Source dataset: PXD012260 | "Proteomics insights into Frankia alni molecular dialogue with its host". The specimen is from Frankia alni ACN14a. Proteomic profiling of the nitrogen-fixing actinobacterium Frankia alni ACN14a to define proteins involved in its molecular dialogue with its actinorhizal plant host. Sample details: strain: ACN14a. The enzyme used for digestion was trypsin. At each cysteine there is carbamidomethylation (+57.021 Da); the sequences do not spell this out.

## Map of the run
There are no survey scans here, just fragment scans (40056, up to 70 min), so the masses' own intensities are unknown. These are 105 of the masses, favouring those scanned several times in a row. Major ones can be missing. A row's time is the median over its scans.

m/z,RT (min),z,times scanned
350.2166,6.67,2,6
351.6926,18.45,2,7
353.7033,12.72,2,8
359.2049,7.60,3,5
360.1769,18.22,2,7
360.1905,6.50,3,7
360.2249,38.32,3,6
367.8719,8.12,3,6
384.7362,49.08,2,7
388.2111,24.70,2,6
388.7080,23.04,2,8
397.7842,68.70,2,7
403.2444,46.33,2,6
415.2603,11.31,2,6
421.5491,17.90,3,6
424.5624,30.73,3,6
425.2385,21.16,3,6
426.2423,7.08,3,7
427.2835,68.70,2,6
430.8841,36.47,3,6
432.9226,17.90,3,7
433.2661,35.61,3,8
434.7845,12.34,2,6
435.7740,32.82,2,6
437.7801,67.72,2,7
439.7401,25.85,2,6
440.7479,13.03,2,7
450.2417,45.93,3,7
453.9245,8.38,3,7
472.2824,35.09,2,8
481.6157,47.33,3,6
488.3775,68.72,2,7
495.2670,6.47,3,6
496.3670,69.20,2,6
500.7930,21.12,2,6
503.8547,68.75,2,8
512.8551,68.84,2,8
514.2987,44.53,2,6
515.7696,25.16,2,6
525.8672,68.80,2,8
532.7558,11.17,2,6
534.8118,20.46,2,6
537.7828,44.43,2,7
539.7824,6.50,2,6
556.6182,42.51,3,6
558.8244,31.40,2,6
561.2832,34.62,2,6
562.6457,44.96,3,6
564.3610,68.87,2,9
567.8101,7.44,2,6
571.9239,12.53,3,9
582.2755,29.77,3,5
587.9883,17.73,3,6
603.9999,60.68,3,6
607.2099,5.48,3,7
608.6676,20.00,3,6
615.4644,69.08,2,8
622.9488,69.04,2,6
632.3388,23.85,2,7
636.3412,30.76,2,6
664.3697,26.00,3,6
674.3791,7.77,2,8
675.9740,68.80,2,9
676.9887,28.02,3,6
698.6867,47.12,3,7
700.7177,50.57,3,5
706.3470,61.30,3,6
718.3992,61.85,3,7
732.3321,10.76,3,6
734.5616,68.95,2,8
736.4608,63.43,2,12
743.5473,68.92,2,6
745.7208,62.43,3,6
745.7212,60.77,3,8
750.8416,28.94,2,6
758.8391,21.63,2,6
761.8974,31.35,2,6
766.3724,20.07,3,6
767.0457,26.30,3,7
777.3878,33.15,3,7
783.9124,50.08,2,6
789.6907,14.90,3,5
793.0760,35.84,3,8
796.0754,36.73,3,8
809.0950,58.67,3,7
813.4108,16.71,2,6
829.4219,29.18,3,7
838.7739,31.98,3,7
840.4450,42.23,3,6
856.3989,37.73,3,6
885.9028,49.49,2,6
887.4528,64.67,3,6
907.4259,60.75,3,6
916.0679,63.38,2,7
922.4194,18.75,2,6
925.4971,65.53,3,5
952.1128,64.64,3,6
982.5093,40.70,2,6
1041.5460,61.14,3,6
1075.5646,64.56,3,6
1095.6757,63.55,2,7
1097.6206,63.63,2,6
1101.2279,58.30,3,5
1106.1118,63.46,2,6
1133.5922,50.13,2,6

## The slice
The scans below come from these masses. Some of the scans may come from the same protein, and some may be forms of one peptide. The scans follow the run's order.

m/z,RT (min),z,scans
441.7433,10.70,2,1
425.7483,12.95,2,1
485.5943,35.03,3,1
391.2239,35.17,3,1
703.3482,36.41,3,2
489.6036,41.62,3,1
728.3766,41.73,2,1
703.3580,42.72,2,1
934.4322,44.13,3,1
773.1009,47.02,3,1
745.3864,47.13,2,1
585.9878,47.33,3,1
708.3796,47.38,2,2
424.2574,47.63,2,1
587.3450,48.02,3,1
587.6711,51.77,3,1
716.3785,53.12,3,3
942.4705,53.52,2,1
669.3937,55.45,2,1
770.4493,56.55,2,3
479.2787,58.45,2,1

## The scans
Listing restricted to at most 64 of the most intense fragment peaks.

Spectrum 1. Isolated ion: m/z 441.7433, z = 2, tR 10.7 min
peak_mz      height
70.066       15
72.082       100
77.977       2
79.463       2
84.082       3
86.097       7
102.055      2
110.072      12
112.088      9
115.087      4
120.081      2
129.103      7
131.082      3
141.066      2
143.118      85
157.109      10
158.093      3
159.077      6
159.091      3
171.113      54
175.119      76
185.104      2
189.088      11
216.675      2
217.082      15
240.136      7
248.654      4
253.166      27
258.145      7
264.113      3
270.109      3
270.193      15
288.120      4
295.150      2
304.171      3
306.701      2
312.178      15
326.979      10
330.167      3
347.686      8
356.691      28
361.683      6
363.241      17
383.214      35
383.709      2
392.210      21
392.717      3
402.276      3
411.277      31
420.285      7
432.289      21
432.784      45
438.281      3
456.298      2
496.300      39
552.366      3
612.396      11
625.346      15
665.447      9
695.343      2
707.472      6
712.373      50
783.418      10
Interpreted peaks: 175.119 [y(1)+], 312.178 [y(2)+], 383.214 [y(3)+], 496.300 [y(4)+], 248.654 [y(4)++], 625.346 [y(5)+], 712.373 [y(6)+], 356.691 [y(6)++], 783.418 [y(7)+], 392.210 [y(7)++], 171.113 [b(2)+], 258.145 [b(3)+], 157.109 [y(1)-H2O+], 158.093 [y(1)-NH3+], 295.150 [y(2)-NH3+], 304.171 [y(5)-H2O++], 695.343 [y(6)-NH3+], 347.686 [y(6)-H2O++], 240.136 [b(3)-H2O+], 143.118 [a(2)+], 131.082 [internal AS-CO], 141.066 [internal AS-H2O], 159.077 [internal AS], 189.088 [internal SE-CO], 217.082 [internal SE], 270.109 [internal ASE-H2O], 288.120 [internal ASE], 330.167 [internal SEL], 72.082 [Imm-V], 86.097 [Imm-L/I], 102.055 [Imm-E], 110.072 [Imm-H], 112.088 [Imm-R-NH3]
Suggested sequence: VASELAHR (0.99)
Protein: Glutamate synthase, large subunit (gltB, Q0RFY3)

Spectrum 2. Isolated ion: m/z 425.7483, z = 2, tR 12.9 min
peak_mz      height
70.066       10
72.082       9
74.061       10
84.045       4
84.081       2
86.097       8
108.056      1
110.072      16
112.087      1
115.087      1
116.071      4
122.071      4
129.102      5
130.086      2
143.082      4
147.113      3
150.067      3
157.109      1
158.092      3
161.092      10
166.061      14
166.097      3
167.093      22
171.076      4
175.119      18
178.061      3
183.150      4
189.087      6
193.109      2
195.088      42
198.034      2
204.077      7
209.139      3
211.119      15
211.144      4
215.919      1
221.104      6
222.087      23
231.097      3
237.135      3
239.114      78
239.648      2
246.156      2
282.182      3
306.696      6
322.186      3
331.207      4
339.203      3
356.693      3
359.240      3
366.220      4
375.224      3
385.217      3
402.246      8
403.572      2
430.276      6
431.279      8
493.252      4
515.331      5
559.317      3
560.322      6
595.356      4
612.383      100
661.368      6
Interpreted peaks: 175.119 [y(1)+], 331.207 [y(3)+], 402.246 [y(4)+], 515.331 [y(5)+], 612.383 [y(6)+], 306.696 [y(6)++], 375.224 [y(7)++], 239.114 [b(2)+], 157.109 [y(1)-H2O+], 158.092 [y(1)-NH3+], 385.217 [y(4)-NH3+], 595.356 [y(6)-NH3+], 221.104 [b(2)-H2O+], 74.061 [a(1)+], 211.119 [a(2)+], 183.150 [internal PL-CO], 211.144 [internal PL], 282.182 [internal PLA], 339.203 [internal PLAG], 70.066 [Imm-P], 72.082 [Imm-V], 86.097 [Imm-L/I], 110.072 [Imm-H], 112.087 [Imm-R-NH3]
Suggested sequence: THPLAGVR (0.99)
Protein: Homoserine dehydrogenase (hom, Q0RD95)

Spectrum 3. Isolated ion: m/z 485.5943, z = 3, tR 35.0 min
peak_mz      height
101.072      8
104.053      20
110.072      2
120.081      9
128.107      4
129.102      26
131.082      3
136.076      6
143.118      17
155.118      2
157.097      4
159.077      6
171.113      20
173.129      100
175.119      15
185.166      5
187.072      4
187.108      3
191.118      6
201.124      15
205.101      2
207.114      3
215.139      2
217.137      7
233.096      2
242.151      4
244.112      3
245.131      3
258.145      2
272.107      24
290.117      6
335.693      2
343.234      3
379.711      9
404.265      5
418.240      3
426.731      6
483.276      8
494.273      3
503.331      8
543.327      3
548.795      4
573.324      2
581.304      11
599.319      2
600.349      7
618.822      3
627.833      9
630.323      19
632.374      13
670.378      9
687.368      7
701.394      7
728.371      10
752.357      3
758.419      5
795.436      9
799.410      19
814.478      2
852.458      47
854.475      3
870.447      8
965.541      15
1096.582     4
Interpreted peaks: 175.119 [y(1)+], 404.265 [y(3)+], 503.331 [y(4)+], 632.374 [y(5)+], 795.436 [y(6)+], 852.458 [y(7)+], 426.731 [y(7)++], 965.541 [y(8)+], 483.276 [y(8)++], 1096.582 [y(9)+], 548.795 [y(9)++], 599.319 [y(10)++], 627.833 [y(11)++], 201.124 [b(2)+], 258.145 [b(3)+], 618.822 [y(11)-H2O++], 173.129 [a(2)+], 129.102 [internal VG-CO], 131.082 [internal GT-CO], 157.097 [internal VG], 159.077 [internal GT], 205.101 [internal TM-CO], 217.137 [internal ML-CO], 233.096 [internal TM], 245.131 [internal ML], 272.107 [internal GTM-H2O], 290.117 [internal GTM], 104.053 [Imm-M], 136.076 [Imm-Y]
Suggested sequence: TVGTMLGYEVTKR (0.99)
Protein: Glutamate synthase, large subunit (gltB, Q0RFY3)
Likely interfering peptide: VAAFSYGVR [z=2] - 171.113 [b(2)+], 242.151 [b(3)+], 494.273 [y(4)+], 581.304 [y(5)+], 728.371 [y(6)+], 799.410 [y(7)+], 870.447 [y(8)+]

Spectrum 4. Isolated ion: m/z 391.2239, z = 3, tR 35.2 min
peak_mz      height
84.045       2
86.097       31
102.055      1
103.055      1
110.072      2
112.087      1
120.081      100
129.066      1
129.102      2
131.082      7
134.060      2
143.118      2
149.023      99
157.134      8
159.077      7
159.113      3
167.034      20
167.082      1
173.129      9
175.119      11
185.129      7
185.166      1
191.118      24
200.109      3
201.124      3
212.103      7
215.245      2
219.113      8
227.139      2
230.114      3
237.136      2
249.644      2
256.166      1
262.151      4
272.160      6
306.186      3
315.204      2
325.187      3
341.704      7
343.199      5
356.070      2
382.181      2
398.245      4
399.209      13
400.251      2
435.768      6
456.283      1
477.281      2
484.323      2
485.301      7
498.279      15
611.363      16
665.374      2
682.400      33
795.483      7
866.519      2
Interpreted peaks: 175.119 [y(1)+], 262.151 [y(2)+], 399.209 [y(3)+], 200.109 [y(3)++], 498.279 [y(4)+], 249.644 [y(4)++], 611.363 [y(5)+], 306.186 [y(5)++], 682.400 [y(6)+], 341.704 [y(6)++], 795.483 [y(7)+], 398.245 [y(7)++], 866.519 [y(8)+], 477.281 [y(9)++], 219.113 [b(2)+], 382.181 [y(3)-NH3+], 665.374 [y(6)-NH3+], 191.118 [a(2)+], 131.082 [internal AS-CO], 157.134 [internal AI-CO], 159.077 [internal AS], 185.129 [internal AI], 212.103 [internal ASA-H2O], 230.114 [internal ASA], 237.136 [internal VH], 256.166 [internal AIA], 272.160 [internal SAI], 343.199 [internal ASAI], 86.097 [Imm-L/I], 110.072 [Imm-H], 112.087 [Imm-R-NH3], 120.081 [Imm-F]
Suggested sequence: FASAIALVHSR (0.99)
Protein: Glutamate synthase, large subunit (gltB, Q0RFY3)

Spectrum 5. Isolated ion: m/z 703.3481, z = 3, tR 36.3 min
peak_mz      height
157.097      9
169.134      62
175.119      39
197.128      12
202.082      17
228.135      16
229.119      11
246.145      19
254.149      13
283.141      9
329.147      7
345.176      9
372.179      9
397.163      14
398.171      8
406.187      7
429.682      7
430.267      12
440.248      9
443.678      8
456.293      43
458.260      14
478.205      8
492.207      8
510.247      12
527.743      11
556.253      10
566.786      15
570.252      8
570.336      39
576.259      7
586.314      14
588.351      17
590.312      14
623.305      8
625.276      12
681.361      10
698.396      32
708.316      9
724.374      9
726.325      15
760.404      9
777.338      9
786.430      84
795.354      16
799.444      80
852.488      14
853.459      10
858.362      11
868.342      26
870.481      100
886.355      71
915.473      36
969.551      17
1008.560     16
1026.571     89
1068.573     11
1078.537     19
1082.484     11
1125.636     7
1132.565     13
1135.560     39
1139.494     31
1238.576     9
Interpreted peaks: 175.119 [y(1)+], 456.293 [y(4)+], 570.336 [y(5)+], 698.396 [y(6)+], 799.444 [y(7)+], 870.481 [y(8)+], 969.551 [y(9)+], 1026.571 [y(10)+], 1125.636 [y(11)+], 397.163 [b(3)+], 510.247 [b(4)+], 625.276 [b(5)+], 726.325 [b(6)+], 886.355 [b(7)+], 443.678 [b(7)++], 492.207 [b(8)++], 1082.484 [b(9)+], 1139.494 [b(10)+], 570.252 [b(10)++], 1238.576 [b(11)+], 681.361 [y(6)-NH3+], 853.459 [y(8)-NH3+], 1008.560 [y(10)-H2O+], 708.316 [b(6)-H2O+], 868.342 [b(7)-H2O+], 858.362 [a(7)+], 157.097 [internal VG], 169.134 [internal PV-CO], 197.128 [internal PV], 228.135 [internal GVA], 229.119 [internal LD], 254.149 [internal PVG], 283.141 [internal NPA]
Suggested sequence: VCHLDTCPVGVATQNPALR (0.99)
Protein: Glutamate synthase, large subunit (gltB, Q0RFY3)
Likely interfering peptide: AAQGYEPVALCAR [z=2] - 406.187 [y(3)+], 590.312 [y(5)+], 786.430 [y(7)+], 915.473 [y(8)+], 1078.537 [y(9)+], 1135.560 [y(10)+]

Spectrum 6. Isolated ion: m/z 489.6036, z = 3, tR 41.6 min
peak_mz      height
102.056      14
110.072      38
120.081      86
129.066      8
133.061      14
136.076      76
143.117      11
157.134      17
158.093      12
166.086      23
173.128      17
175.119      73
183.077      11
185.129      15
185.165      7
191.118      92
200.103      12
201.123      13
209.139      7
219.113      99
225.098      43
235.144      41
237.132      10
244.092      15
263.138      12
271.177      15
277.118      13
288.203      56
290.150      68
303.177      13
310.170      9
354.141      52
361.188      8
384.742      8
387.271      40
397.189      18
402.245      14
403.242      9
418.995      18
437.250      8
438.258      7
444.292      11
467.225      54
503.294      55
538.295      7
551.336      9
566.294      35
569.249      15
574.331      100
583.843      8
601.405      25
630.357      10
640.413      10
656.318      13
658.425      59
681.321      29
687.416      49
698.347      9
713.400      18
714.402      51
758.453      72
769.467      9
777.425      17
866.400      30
Interpreted peaks: 175.119 [y(1)+], 288.203 [y(2)+], 387.271 [y(3)+], 601.405 [y(5)+], 658.425 [y(6)+], 225.098 [b(2)+], 354.141 [b(3)+], 467.225 [b(4)+], 566.294 [b(5)+], 681.321 [b(6)+], 866.400 [b(8)+], 158.093 [y(1)-NH3+], 271.177 [y(2)-NH3+], 640.413 [y(6)-H2O+], 384.742 [y(7)-H2O++], 538.295 [a(5)+], 102.056 [Imm-E], 110.072 [Imm-H]
Suggested sequence: SHELVDQGLTVLR (0.99)
Protein: Glutamate synthase, large subunit (gltB, Q0RFY3)
Likely interfering peptide: AFALATVAGR [z=2] - 219.113 [b(2)+], 290.150 [b(3)+], 303.177 [y(3)+], 402.245 [y(4)+], 503.294 [y(5)+], 574.331 [y(6)+], 687.416 [y(7)+], 758.453 [y(8)+]

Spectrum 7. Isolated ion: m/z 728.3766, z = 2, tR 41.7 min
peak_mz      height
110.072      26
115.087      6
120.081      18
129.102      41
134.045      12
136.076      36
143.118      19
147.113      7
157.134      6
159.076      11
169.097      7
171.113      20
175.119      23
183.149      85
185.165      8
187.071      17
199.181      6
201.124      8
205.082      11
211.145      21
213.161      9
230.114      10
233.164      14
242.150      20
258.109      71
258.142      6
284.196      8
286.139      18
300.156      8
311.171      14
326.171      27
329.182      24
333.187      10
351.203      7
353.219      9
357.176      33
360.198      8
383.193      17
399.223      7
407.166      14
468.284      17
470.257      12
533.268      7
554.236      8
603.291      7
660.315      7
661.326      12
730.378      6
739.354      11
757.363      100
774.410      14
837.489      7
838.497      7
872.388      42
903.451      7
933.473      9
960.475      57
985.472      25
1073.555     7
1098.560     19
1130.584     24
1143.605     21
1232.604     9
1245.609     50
Interpreted peaks: -
Suggested sequence: none found

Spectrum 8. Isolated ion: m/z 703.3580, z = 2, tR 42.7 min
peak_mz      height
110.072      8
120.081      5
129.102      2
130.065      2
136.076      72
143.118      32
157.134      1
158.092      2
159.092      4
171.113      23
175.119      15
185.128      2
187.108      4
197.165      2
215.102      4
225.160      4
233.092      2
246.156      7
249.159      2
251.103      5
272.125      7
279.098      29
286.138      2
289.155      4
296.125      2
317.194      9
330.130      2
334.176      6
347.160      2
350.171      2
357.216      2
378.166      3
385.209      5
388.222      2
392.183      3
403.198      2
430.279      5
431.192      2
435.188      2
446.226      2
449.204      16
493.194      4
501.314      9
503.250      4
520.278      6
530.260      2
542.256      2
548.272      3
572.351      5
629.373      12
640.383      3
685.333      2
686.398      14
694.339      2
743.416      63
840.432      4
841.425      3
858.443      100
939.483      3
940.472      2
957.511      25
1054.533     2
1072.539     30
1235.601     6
Interpreted peaks: 175.119 [y(1)+], 246.156 [y(2)+], 317.194 [y(3)+], 430.279 [y(4)+], 501.314 [y(5)+], 572.351 [y(6)+], 629.373 [y(7)+], 686.398 [y(8)+], 743.416 [y(9)+], 858.443 [y(10)+], 957.511 [y(11)+], 1072.539 [y(12)+], 1235.601 [y(13)+], 171.113 [b(2)+], 334.176 [b(3)+], 449.204 [b(4)+], 548.272 [b(5)+], 158.092 [y(1)-NH3+], 840.432 [y(10)-H2O+], 841.425 [y(10)-NH3+], 1054.533 [y(12)-H2O+], 431.192 [b(4)-H2O+], 530.260 [b(5)-H2O+], 143.118 [a(2)+], 520.278 [a(5)+], 157.134 [internal AL-CO], 185.128 [internal AL], 187.108 [internal DV-CO], 215.102 [internal DV], 251.103 [internal YD-CO], 272.125 [internal VDG], 279.098 [internal YD], 330.130 [internal DVD], 378.166 [internal YDV], 392.183 [internal LYD], 493.194 [internal YDVD], 136.076 [Imm-Y]
Suggested sequence: GLYDVDGGGAALAAR (0.99)
Protein: Glutamate synthase, large subunit (gltB, Q0RFY3)

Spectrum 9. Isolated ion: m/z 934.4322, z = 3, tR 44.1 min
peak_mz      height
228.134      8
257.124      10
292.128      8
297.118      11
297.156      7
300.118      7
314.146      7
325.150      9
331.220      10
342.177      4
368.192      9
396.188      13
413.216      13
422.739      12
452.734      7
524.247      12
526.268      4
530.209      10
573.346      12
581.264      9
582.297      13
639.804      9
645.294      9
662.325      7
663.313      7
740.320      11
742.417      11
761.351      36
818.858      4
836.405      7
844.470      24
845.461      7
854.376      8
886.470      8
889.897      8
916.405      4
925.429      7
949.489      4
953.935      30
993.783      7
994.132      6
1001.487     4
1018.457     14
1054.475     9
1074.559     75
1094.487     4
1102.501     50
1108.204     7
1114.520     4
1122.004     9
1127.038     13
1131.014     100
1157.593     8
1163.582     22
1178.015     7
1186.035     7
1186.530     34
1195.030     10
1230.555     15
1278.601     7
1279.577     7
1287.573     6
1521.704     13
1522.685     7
Interpreted peaks: 331.220 [y(2)+], 573.346 [y(4)+], 844.470 [y(7)+], 422.739 [y(7)++], 1163.582 [y(10)+], 582.297 [y(10)++], 1278.601 [y(11)+], 639.804 [y(11)++], 1521.704 [y(14)+], 761.351 [y(14)++], 818.858 [y(15)++], 854.376 [y(16)++], 889.897 [y(17)++], 925.429 [y(18)++], 953.935 [y(19)++], 1018.457 [y(20)++], 1102.501 [y(22)++], 1131.014 [y(23)++], 1195.030 [y(24)++], 1230.555 [y(25)++], 1287.573 [y(26)++], 228.134 [b(3)+], 342.177 [b(4)+], 413.216 [b(5)+], 916.405 [y(18)-H2O++], 1122.004 [y(23)-H2O++], 1186.035 [y(24)-H2O++], 1186.530 [y(24)-NH3++], 325.150 [b(4)-NH3+], 396.188 [b(5)-NH3+], 524.247 [b(6)-NH3+], 581.264 [b(7)-NH3+], 257.124 [internal ANA], 314.146 [internal NAQ]
Suggested sequence: GVANAQGPAEGAAADGADDGFDVGDLERR (0.99)
Protein: Glutamate synthase, large subunit (gltB, Q0RFY3)

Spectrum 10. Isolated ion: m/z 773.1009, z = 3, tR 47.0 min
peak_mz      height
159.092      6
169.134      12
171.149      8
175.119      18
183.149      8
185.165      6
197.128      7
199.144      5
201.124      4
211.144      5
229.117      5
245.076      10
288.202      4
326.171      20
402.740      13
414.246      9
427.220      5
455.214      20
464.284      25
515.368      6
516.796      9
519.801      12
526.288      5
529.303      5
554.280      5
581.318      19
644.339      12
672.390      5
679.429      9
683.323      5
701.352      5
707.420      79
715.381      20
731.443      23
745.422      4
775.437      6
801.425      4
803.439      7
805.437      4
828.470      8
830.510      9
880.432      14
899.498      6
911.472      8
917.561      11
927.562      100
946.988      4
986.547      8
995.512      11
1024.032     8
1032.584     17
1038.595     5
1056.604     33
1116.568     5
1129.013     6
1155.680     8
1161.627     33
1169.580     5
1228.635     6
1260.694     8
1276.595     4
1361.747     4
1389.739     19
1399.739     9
Interpreted peaks: 175.119 [y(1)+], 515.368 [y(4)+], 731.443 [y(6)+], 830.510 [y(7)+], 927.562 [y(8)+], 464.284 [y(8)++], 1056.604 [y(9)+], 1155.680 [y(10)+], 1399.739 [y(12)+], 805.437 [y(14)++], 414.246 [b(4)+], 707.420 [b(7)+], 402.740 [b(8)++], 917.561 [b(9)+], 1032.584 [b(10)+], 516.796 [b(10)++], 1161.627 [b(11)+], 581.318 [b(11)++], 1260.694 [b(12)+], 1389.739 [b(13)+], 1038.595 [y(9)-H2O+], 519.801 [y(9)-H2O++], 679.429 [a(7)+], 1361.747 [a(13)+], 169.134 [internal PV-CO], 183.149 [internal PI-CO], 197.128 [internal PV], 201.124 [internal ID-CO], 211.144 [internal PI], 229.117 [internal ID], 245.076 [internal DE], 326.171 [internal PID], 455.214 [internal PIDE], 526.288 [internal PVSEI], 554.280 [internal PIDEV], 683.323 [internal PIDEVE]
Suggested sequence: TGVRPPVPIDEVEPVSEIVKR with an M+1 precursor (0.99)
Protein: Glutamate synthase, large subunit (gltB, Q0RFY3)

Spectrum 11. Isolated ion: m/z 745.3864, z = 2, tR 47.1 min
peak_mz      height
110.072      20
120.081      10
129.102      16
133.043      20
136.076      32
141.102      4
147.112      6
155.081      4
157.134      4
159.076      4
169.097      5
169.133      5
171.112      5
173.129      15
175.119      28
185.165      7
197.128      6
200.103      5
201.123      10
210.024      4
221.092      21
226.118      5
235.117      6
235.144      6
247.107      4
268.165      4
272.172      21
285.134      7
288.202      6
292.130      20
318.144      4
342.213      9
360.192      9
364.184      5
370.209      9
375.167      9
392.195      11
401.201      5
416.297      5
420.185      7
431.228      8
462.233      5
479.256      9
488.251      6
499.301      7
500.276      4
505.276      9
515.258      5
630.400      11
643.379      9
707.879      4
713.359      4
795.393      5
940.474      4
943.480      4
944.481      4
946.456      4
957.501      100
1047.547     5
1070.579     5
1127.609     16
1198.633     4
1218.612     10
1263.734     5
Interpreted peaks: 175.119 [y(1)+], 288.202 [y(2)+], 630.400 [y(5)+], 957.501 [y(8)+], 479.256 [y(8)++], 1070.579 [y(9)+], 1127.609 [y(10)+], 1198.633 [y(11)+], 221.092 [b(2)+], 292.130 [b(3)+], 420.185 [b(5)+], 940.474 [y(8)-NH3+], 515.258 [b(6)-H2O+], 392.195 [a(5)+], 171.112 [internal GL], 200.103 [internal GAA], 268.165 [internal GLP], 136.076 [Imm-Y]
Suggested sequence: YGAAGLPDDTIQLR (0.99)
Protein: Glutamate synthase, large subunit (gltB, Q0RFY3)

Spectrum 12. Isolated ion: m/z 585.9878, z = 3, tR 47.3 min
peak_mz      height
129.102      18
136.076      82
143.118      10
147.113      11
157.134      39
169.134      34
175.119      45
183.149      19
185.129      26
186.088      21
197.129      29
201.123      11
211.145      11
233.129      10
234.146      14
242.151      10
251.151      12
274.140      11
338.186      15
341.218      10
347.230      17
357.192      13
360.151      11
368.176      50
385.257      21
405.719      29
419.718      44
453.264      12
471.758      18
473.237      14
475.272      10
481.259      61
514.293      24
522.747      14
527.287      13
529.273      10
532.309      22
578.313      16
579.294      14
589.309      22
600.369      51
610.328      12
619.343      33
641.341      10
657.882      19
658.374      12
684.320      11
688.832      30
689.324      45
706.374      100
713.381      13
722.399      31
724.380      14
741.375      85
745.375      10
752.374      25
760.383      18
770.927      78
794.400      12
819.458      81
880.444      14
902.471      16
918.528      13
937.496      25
Interpreted peaks: 147.113 [y(1)+], 234.146 [y(2)+], 347.230 [y(3)+], 532.309 [y(5)+], 619.343 [y(6)+], 706.374 [y(7)+], 819.458 [y(8)+], 918.528 [y(9)+], 368.176 [b(3)+], 481.259 [b(4)+], 578.313 [b(5)+], 741.375 [b(6)+], 419.718 [b(7)++], 937.496 [b(8)+], 641.341 [b(12)++], 129.102 [y(1)-H2O+], 453.264 [a(4)+], 713.381 [a(6)+], 169.134 [internal PV-CO], 183.149 [internal LP-CO], 186.088 [internal GQ], 197.129 [internal PV], 201.123 [internal IS], 211.145 [internal LP], 242.151 [internal QL], 251.151 [internal HL], 360.151 [internal SSGQ], 136.076 [Imm-Y]
Suggested sequence: MVHLPYPVISSGQLSK (0.99)
Protein: Glutamate synthase, large subunit (gltB, Q0RFY3)

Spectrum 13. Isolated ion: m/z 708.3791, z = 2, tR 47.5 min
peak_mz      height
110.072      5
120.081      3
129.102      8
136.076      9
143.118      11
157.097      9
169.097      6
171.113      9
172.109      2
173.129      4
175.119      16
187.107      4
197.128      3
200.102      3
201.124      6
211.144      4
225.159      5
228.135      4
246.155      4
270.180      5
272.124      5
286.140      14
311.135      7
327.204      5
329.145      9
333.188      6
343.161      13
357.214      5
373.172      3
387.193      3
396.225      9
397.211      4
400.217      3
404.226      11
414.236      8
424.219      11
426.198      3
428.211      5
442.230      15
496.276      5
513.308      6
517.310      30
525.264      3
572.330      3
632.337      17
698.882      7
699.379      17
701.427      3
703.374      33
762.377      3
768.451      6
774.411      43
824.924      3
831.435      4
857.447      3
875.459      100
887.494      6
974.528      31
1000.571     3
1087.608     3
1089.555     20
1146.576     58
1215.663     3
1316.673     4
Interpreted peaks: 175.119 [y(1)+], 246.155 [y(2)+], 333.188 [y(3)+], 404.226 [y(4)+], 517.310 [y(5)+], 632.337 [y(6)+], 703.374 [y(7)+], 774.411 [y(8)+], 875.459 [y(9)+], 974.528 [y(10)+], 1089.555 [y(11)+], 1146.576 [y(12)+], 1316.673 [y(14)+], 157.097 [b(2)+], 270.180 [b(3)+], 327.204 [b(4)+], 442.230 [b(5)+], 857.447 [y(9)-H2O+], 424.219 [b(5)-H2O+], 129.102 [a(2)+], 414.236 [a(5)+], 699.379 [prec-H2O++], 143.118 [internal GI-CO], 171.113 [internal GI], 173.129 [internal VT-CO], 201.124 [internal VT], 228.135 [internal GIG], 272.124 [internal GDV], 286.140 [internal IGD], 343.161 [internal GIGD], 373.172 [internal GDVT]
Suggested sequence: VGIGDVTAADIASAR (0.99)
Protein: Homoserine dehydrogenase (hom, Q0RD95)

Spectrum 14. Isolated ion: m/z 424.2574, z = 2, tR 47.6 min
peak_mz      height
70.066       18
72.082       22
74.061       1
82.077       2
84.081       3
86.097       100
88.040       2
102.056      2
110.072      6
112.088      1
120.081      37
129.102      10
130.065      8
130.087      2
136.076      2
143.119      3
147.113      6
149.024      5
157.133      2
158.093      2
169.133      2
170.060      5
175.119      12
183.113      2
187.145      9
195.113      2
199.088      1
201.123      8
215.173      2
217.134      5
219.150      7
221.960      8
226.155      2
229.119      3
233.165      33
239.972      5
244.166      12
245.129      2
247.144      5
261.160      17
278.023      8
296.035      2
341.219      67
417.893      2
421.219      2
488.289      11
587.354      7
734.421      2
Interpreted peaks: 147.113 [y(1)+], 244.166 [y(2)+], 341.219 [y(3)+], 488.289 [y(4)+], 587.354 [y(5)+], 734.421 [y(6)+], 261.160 [b(2)+], 129.102 [y(1)-H2O+], 130.087 [y(1)-NH3+], 226.155 [y(2)-H2O+], 233.165 [a(2)+], 195.113 [internal PP], 217.134 [internal FP-CO], 219.150 [internal FV-CO], 245.129 [internal FP], 247.144 [internal FV], 70.066 [Imm-P], 72.082 [Imm-V], 84.081 [Imm-K-NH3], 86.097 [Imm-L/I], 120.081 [Imm-F]
Suggested sequence: IFVFPPK (0.99)
Protein: Glutamate synthase, large subunit (gltB, Q0RFY3)

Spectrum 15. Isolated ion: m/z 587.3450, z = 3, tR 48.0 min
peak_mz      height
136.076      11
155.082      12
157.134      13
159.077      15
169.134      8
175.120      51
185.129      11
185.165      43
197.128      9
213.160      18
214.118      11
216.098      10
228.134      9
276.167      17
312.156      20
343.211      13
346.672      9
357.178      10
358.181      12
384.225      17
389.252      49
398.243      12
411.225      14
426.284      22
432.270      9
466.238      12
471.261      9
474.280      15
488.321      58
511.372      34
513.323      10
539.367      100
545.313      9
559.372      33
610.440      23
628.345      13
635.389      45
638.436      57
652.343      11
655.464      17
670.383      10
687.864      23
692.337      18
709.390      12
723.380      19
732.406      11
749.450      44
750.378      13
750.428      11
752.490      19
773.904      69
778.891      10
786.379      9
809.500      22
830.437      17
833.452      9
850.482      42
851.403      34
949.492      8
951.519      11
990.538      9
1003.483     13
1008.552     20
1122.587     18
Interpreted peaks: 175.120 [y(1)+], 276.167 [y(2)+], 389.252 [y(3)+], 488.321 [y(4)+], 635.389 [y(5)+], 850.482 [y(7)+], 951.519 [y(8)+], 1008.552 [y(9)+], 1122.587 [y(10)+], 426.284 [b(4)+], 539.367 [b(5)+], 638.436 [b(6)+], 809.500 [b(8)+], 732.406 [y(6)-NH3+], 833.452 [y(7)-NH3+], 990.538 [y(9)-H2O+], 628.345 [b(12)-NH3++], 511.372 [a(5)+], 610.440 [a(6)+], 159.077 [internal GT], 185.165 [internal VL-CO], 213.160 [internal VL], 214.118 [internal VN], 216.098 [internal TN], 384.225 [internal GIVN]
Suggested sequence: RVLGIVNGTTNFVLTR (0.99)
Protein: Homoserine dehydrogenase (hom, Q0RD95)

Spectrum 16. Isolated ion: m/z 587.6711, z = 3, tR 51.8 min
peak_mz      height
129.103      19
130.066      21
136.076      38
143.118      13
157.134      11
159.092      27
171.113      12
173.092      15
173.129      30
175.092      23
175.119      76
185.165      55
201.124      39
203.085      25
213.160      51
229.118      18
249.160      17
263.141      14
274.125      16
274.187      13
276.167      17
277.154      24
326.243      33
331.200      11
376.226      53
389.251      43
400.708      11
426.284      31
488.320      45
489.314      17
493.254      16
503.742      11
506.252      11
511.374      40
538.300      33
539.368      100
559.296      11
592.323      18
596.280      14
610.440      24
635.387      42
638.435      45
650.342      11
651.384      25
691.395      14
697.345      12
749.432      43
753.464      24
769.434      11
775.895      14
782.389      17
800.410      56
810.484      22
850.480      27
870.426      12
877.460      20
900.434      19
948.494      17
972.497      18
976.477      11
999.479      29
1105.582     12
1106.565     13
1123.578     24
Compared with scan 15, this peptide measures about 0.98 Da heavier. The peaks in common include that scan's b(5)+, b(6)+, y(1)+, y(2)+, y(3)+, y(4)+, y(5)+ and y(7)+. Shifted by that mass: that scan's b(8)+ to 810.484, y(10)+ to 1123.578.
Interpreted peaks: 175.119 [y(1)+], 276.167 [y(2)+], 389.251 [y(3)+], 488.320 [y(4)+], 635.387 [y(5)+], 749.432 [y(6)+], 850.480 [y(7)+], 1123.578 [y(10)+], 426.284 [b(4)+], 539.368 [b(5)+], 638.435 [b(6)+], 753.464 [b(7)+], 810.484 [b(8)+], 511.374 [a(5)+], 610.440 [a(6)+]
Suggested sequence: RVLGIVN(+0.98)GTTNFVLTR (0.99)
Protein: Homoserine dehydrogenase (hom, Q0RD95)

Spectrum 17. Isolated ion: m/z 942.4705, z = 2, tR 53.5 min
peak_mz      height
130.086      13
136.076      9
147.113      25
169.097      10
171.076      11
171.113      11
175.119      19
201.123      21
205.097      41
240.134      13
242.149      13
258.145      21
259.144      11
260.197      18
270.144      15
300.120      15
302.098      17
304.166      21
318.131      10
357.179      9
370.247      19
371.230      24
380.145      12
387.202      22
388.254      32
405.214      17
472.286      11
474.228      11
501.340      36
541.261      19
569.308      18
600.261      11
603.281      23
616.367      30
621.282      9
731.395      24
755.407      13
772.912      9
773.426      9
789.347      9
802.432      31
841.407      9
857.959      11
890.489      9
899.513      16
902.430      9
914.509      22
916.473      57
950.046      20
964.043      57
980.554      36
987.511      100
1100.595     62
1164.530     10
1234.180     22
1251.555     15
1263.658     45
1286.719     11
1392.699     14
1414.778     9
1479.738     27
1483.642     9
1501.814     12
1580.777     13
Interpreted peaks: 147.113 [y(1)+], 260.197 [y(2)+], 388.254 [y(3)+], 501.340 [y(4)+], 616.367 [y(5)+], 731.395 [y(6)+], 802.432 [y(7)+], 916.473 [y(8)+], 987.511 [y(9)+], 1100.595 [y(10)+], 1263.658 [y(11)+], 1392.699 [y(12)+], 1479.738 [y(13)+], 1580.777 [y(14)+], 205.097 [b(2)+], 304.166 [b(3)+], 405.214 [b(4)+], 621.282 [b(6)+], 130.086 [y(1)-NH3+], 370.247 [y(3)-H2O+], 371.230 [y(3)-NH3+], 387.202 [b(4)-H2O+], 603.281 [b(6)-H2O+], 1251.555 [b(12)-NH3+], 201.123 [internal VT], 240.134 [internal GVT-H2O], 242.149 [internal IQ], 258.145 [internal GVT], 300.120 [internal TSE-H2O], 302.098 [internal ADD], 318.131 [internal TSE], 357.179 [internal DIQ], 380.145 [internal SEY], 136.076 [Imm-Y]
Suggested sequence: FGVTSEYLANADDIQIK (0.99)
Protein: Glutamate synthase, large subunit (gltB, Q0RFY3)

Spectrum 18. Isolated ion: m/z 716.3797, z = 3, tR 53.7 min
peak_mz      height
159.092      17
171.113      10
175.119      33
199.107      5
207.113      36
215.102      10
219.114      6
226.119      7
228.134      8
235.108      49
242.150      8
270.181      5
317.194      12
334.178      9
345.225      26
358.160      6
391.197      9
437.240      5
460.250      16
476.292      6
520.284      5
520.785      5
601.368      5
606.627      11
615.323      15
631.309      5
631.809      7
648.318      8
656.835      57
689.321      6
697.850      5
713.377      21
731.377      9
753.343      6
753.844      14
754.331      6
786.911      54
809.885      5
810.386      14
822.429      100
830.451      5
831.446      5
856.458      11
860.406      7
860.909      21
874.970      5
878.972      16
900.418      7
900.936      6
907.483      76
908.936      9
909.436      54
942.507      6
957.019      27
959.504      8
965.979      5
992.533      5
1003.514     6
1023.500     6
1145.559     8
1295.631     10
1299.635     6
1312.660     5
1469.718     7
Interpreted peaks: 175.119 [y(1)+], 345.225 [y(3)+], 460.250 [y(4)+], 731.377 [y(6)+], 1312.660 [y(12)+], 656.835 [y(12)++], 713.377 [y(13)++], 786.911 [y(14)++], 822.429 [y(15)++], 878.972 [y(16)++], 907.483 [y(17)++], 957.019 [y(18)++], 992.533 [y(19)++], 235.108 [b(2)+], 334.178 [b(3)+], 391.197 [b(4)+], 900.418 [y(8)-NH3+], 1295.631 [y(12)-NH3+], 648.318 [y(12)-NH3++], 207.113 [a(2)+], 171.113 [internal AV], 219.114 [internal AF], 226.119 [internal PQ], 228.134 [internal QV], 242.150 [internal GIA], 270.181 [internal VGI]
Suggested sequence: YAVGIAFLPQVAGERDDAVR (0.99)
Protein: Glutamate synthase, large subunit (gltB, Q0RFY3)

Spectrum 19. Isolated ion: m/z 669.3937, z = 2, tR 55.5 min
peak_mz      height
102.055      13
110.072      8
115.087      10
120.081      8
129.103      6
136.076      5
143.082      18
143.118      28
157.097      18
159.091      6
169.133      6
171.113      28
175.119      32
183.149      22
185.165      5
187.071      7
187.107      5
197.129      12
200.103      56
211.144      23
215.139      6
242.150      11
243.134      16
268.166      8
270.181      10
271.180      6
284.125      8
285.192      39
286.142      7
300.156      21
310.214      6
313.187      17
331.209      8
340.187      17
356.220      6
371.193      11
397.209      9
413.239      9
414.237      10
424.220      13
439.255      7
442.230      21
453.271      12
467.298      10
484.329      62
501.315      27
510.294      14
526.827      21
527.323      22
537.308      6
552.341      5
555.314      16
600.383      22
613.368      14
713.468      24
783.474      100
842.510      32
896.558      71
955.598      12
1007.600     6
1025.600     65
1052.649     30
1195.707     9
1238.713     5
Interpreted peaks: 175.119 [y(1)+], 331.209 [y(3)+], 501.315 [y(5)+], 600.383 [y(6)+], 713.468 [y(7)+], 842.510 [y(8)+], 955.598 [y(9)+], 1052.649 [y(10)+], 526.827 [y(10)++], 1238.713 [y(12)+], 157.097 [b(2)+], 286.142 [b(3)+], 129.103 [a(2)+], 270.181 [internal LVG], 284.125 [internal GEP], 340.187 [internal EPL], 356.220 [internal LEL], 397.209 [internal GEPL], 453.271 [internal PLEL], 552.341 [internal PLELV], 102.055 [Imm-E]
Suggested sequence: VGEPLELVGIGVR (0.99)
Protein: Homoserine dehydrogenase (hom, Q0RD95)
Likely interfering peptide: AAGLELLGEPVLR [z=2] - 143.082 [b(2)+], 200.103 [b(3)+], 313.187 [b(4)+], 442.230 [b(5)+], 555.314 [b(6)+], 613.368 [y(5)+], 783.474 [y(7)+], 896.558 [y(8)+], 1025.600 [y(9)+], 1195.707 [y(11)+]

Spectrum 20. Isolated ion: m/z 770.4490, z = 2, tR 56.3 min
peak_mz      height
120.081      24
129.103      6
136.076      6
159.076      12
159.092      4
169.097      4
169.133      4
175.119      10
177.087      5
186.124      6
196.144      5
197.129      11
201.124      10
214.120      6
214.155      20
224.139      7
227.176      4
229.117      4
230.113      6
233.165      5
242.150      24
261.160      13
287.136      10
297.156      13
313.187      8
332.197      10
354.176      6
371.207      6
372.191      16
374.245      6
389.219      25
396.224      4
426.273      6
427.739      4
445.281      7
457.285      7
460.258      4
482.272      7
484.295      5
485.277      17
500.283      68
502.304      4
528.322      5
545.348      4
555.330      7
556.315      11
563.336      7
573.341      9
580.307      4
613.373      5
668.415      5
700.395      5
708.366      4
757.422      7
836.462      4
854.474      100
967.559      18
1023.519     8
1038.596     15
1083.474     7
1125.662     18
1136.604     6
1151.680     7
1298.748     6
Interpreted peaks: 500.283 [y(6)+], 613.373 [y(7)+], 700.395 [y(8)+], 757.422 [y(9)+], 854.474 [y(10)+], 427.739 [y(10)++], 967.559 [y(11)+], 1038.596 [y(12)+], 1151.680 [y(13)+], 1298.748 [y(14)+], 242.150 [b(2)+], 389.219 [b(3)+], 502.304 [b(4)+], 573.341 [b(5)+], 129.103 [y(1)-H2O+], 201.124 [y(2)-NH3+], 836.462 [y(10)-H2O+], 224.139 [b(2)-H2O+], 371.207 [b(3)-H2O+], 372.191 [b(3)-NH3+], 484.295 [b(4)-H2O+], 485.277 [b(4)-NH3+], 555.330 [b(5)-H2O+], 556.315 [b(5)-NH3+], 668.415 [b(6)-H2O+], 214.155 [a(2)+], 545.348 [a(5)+], 233.165 [internal LF-CO], 261.160 [internal LF], 332.197 [internal FLA], 354.176 [internal PGAGA], 374.245 [internal LFL], 445.281 [internal LFLA], 120.081 [Imm-F]
Suggested sequence: QLFLALPGSLPGAGAK (0.99)
Protein: Glutamate synthase, large subunit (gltB, Q0RFY3)

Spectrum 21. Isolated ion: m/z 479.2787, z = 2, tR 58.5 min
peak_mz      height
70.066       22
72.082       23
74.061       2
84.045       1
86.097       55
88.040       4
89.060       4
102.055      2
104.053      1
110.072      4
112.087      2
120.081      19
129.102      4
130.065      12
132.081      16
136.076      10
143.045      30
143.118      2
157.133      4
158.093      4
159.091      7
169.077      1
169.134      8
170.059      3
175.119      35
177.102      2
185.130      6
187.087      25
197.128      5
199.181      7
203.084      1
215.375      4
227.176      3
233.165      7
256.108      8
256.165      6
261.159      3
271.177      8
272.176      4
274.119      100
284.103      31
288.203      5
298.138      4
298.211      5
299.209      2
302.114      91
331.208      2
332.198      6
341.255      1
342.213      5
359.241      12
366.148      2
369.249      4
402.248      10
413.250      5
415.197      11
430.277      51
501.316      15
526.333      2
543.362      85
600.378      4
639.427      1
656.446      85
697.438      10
Interpreted peaks: 175.119 [y(1)+], 288.203 [y(2)+], 359.241 [y(3)+], 430.277 [y(4)+], 543.362 [y(5)+], 656.446 [y(6)+], 302.114 [b(2)+], 415.197 [b(3)+], 158.093 [y(1)-NH3+], 271.177 [y(2)-NH3+], 342.213 [y(3)-NH3+], 413.250 [y(4)-NH3+], 526.333 [y(5)-NH3+], 284.103 [b(2)-H2O+], 88.040 [a(1)+], 274.119 [a(2)+], 157.133 [internal LA-CO], 185.130 [internal LA], 199.181 [internal LL-CO], 227.176 [internal LL], 256.165 [internal LAA], 298.211 [internal LLA], 369.249 [internal LLAA], 86.097 [Imm-L/I], 112.087 [Imm-R-NH3], 159.091 [Imm-W]
Suggested sequence: DWLLAALR (0.99)
Protein: Homoserine dehydrogenase (hom, Q0RD95)

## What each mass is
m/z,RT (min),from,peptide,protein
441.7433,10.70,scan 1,VASELAHR,gltB
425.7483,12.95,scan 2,THPLAGVR,hom
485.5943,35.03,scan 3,TVGTMLGYEVTKR,gltB
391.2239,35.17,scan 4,FASAIALVHSR,gltB
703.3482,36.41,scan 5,VCHLDTCPVGVATQNPALR,gltB
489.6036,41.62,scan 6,SHELVDQGLTVLR,gltB
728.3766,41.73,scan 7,unknown,-
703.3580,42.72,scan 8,GLYDVDGGGAALAAR,gltB
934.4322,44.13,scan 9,GVANAQGPAEGAAADGADDGFDVGDLERR,gltB
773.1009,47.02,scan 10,TGVRPPVPIDEVEPVSEIVKR with an M+1 precursor,gltB
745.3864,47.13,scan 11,YGAAGLPDDTIQLR,gltB
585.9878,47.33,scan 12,MVHLPYPVISSGQLSK,gltB
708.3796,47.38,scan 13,VGIGDVTAADIASAR,hom
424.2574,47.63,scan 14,IFVFPPK,gltB
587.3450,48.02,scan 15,RVLGIVNGTTNFVLTR,hom
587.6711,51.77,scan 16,RVLGIVN(+0.98)GTTNFVLTR,hom
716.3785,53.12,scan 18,YAVGIAFLPQVAGERDDAVR,gltB
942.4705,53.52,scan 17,FGVTSEYLANADDIQIK,gltB
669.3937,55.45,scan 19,VGEPLELVGIGVR,hom
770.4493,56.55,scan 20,QLFLALPGSLPGAGAK,gltB
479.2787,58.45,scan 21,DWLLAALR,hom

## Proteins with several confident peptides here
- Scans 1, 3, 4, 5, 6, 8, 9, 10, 11, 12, 14, 17, 18 and 20: 14 peptides of Glutamate synthase, large subunit (gltB, Q0RFY3). These scans cover residues 30-42, 85-104, 143-187, 234-244, 572-587, 607-621, 805-812, 876-896, 959-975, 1151-1169, 1287-1313 and 1351-1357 of its 1531 residues.
- Scans 2, 13, 15, 16, 19 and 21: 5 peptides of Homoserine dehydrogenase (hom, Q0RD95). These scans cover residues 30-42, 85-92, 150-165, 223-237 and 270-277 of its 427 residues.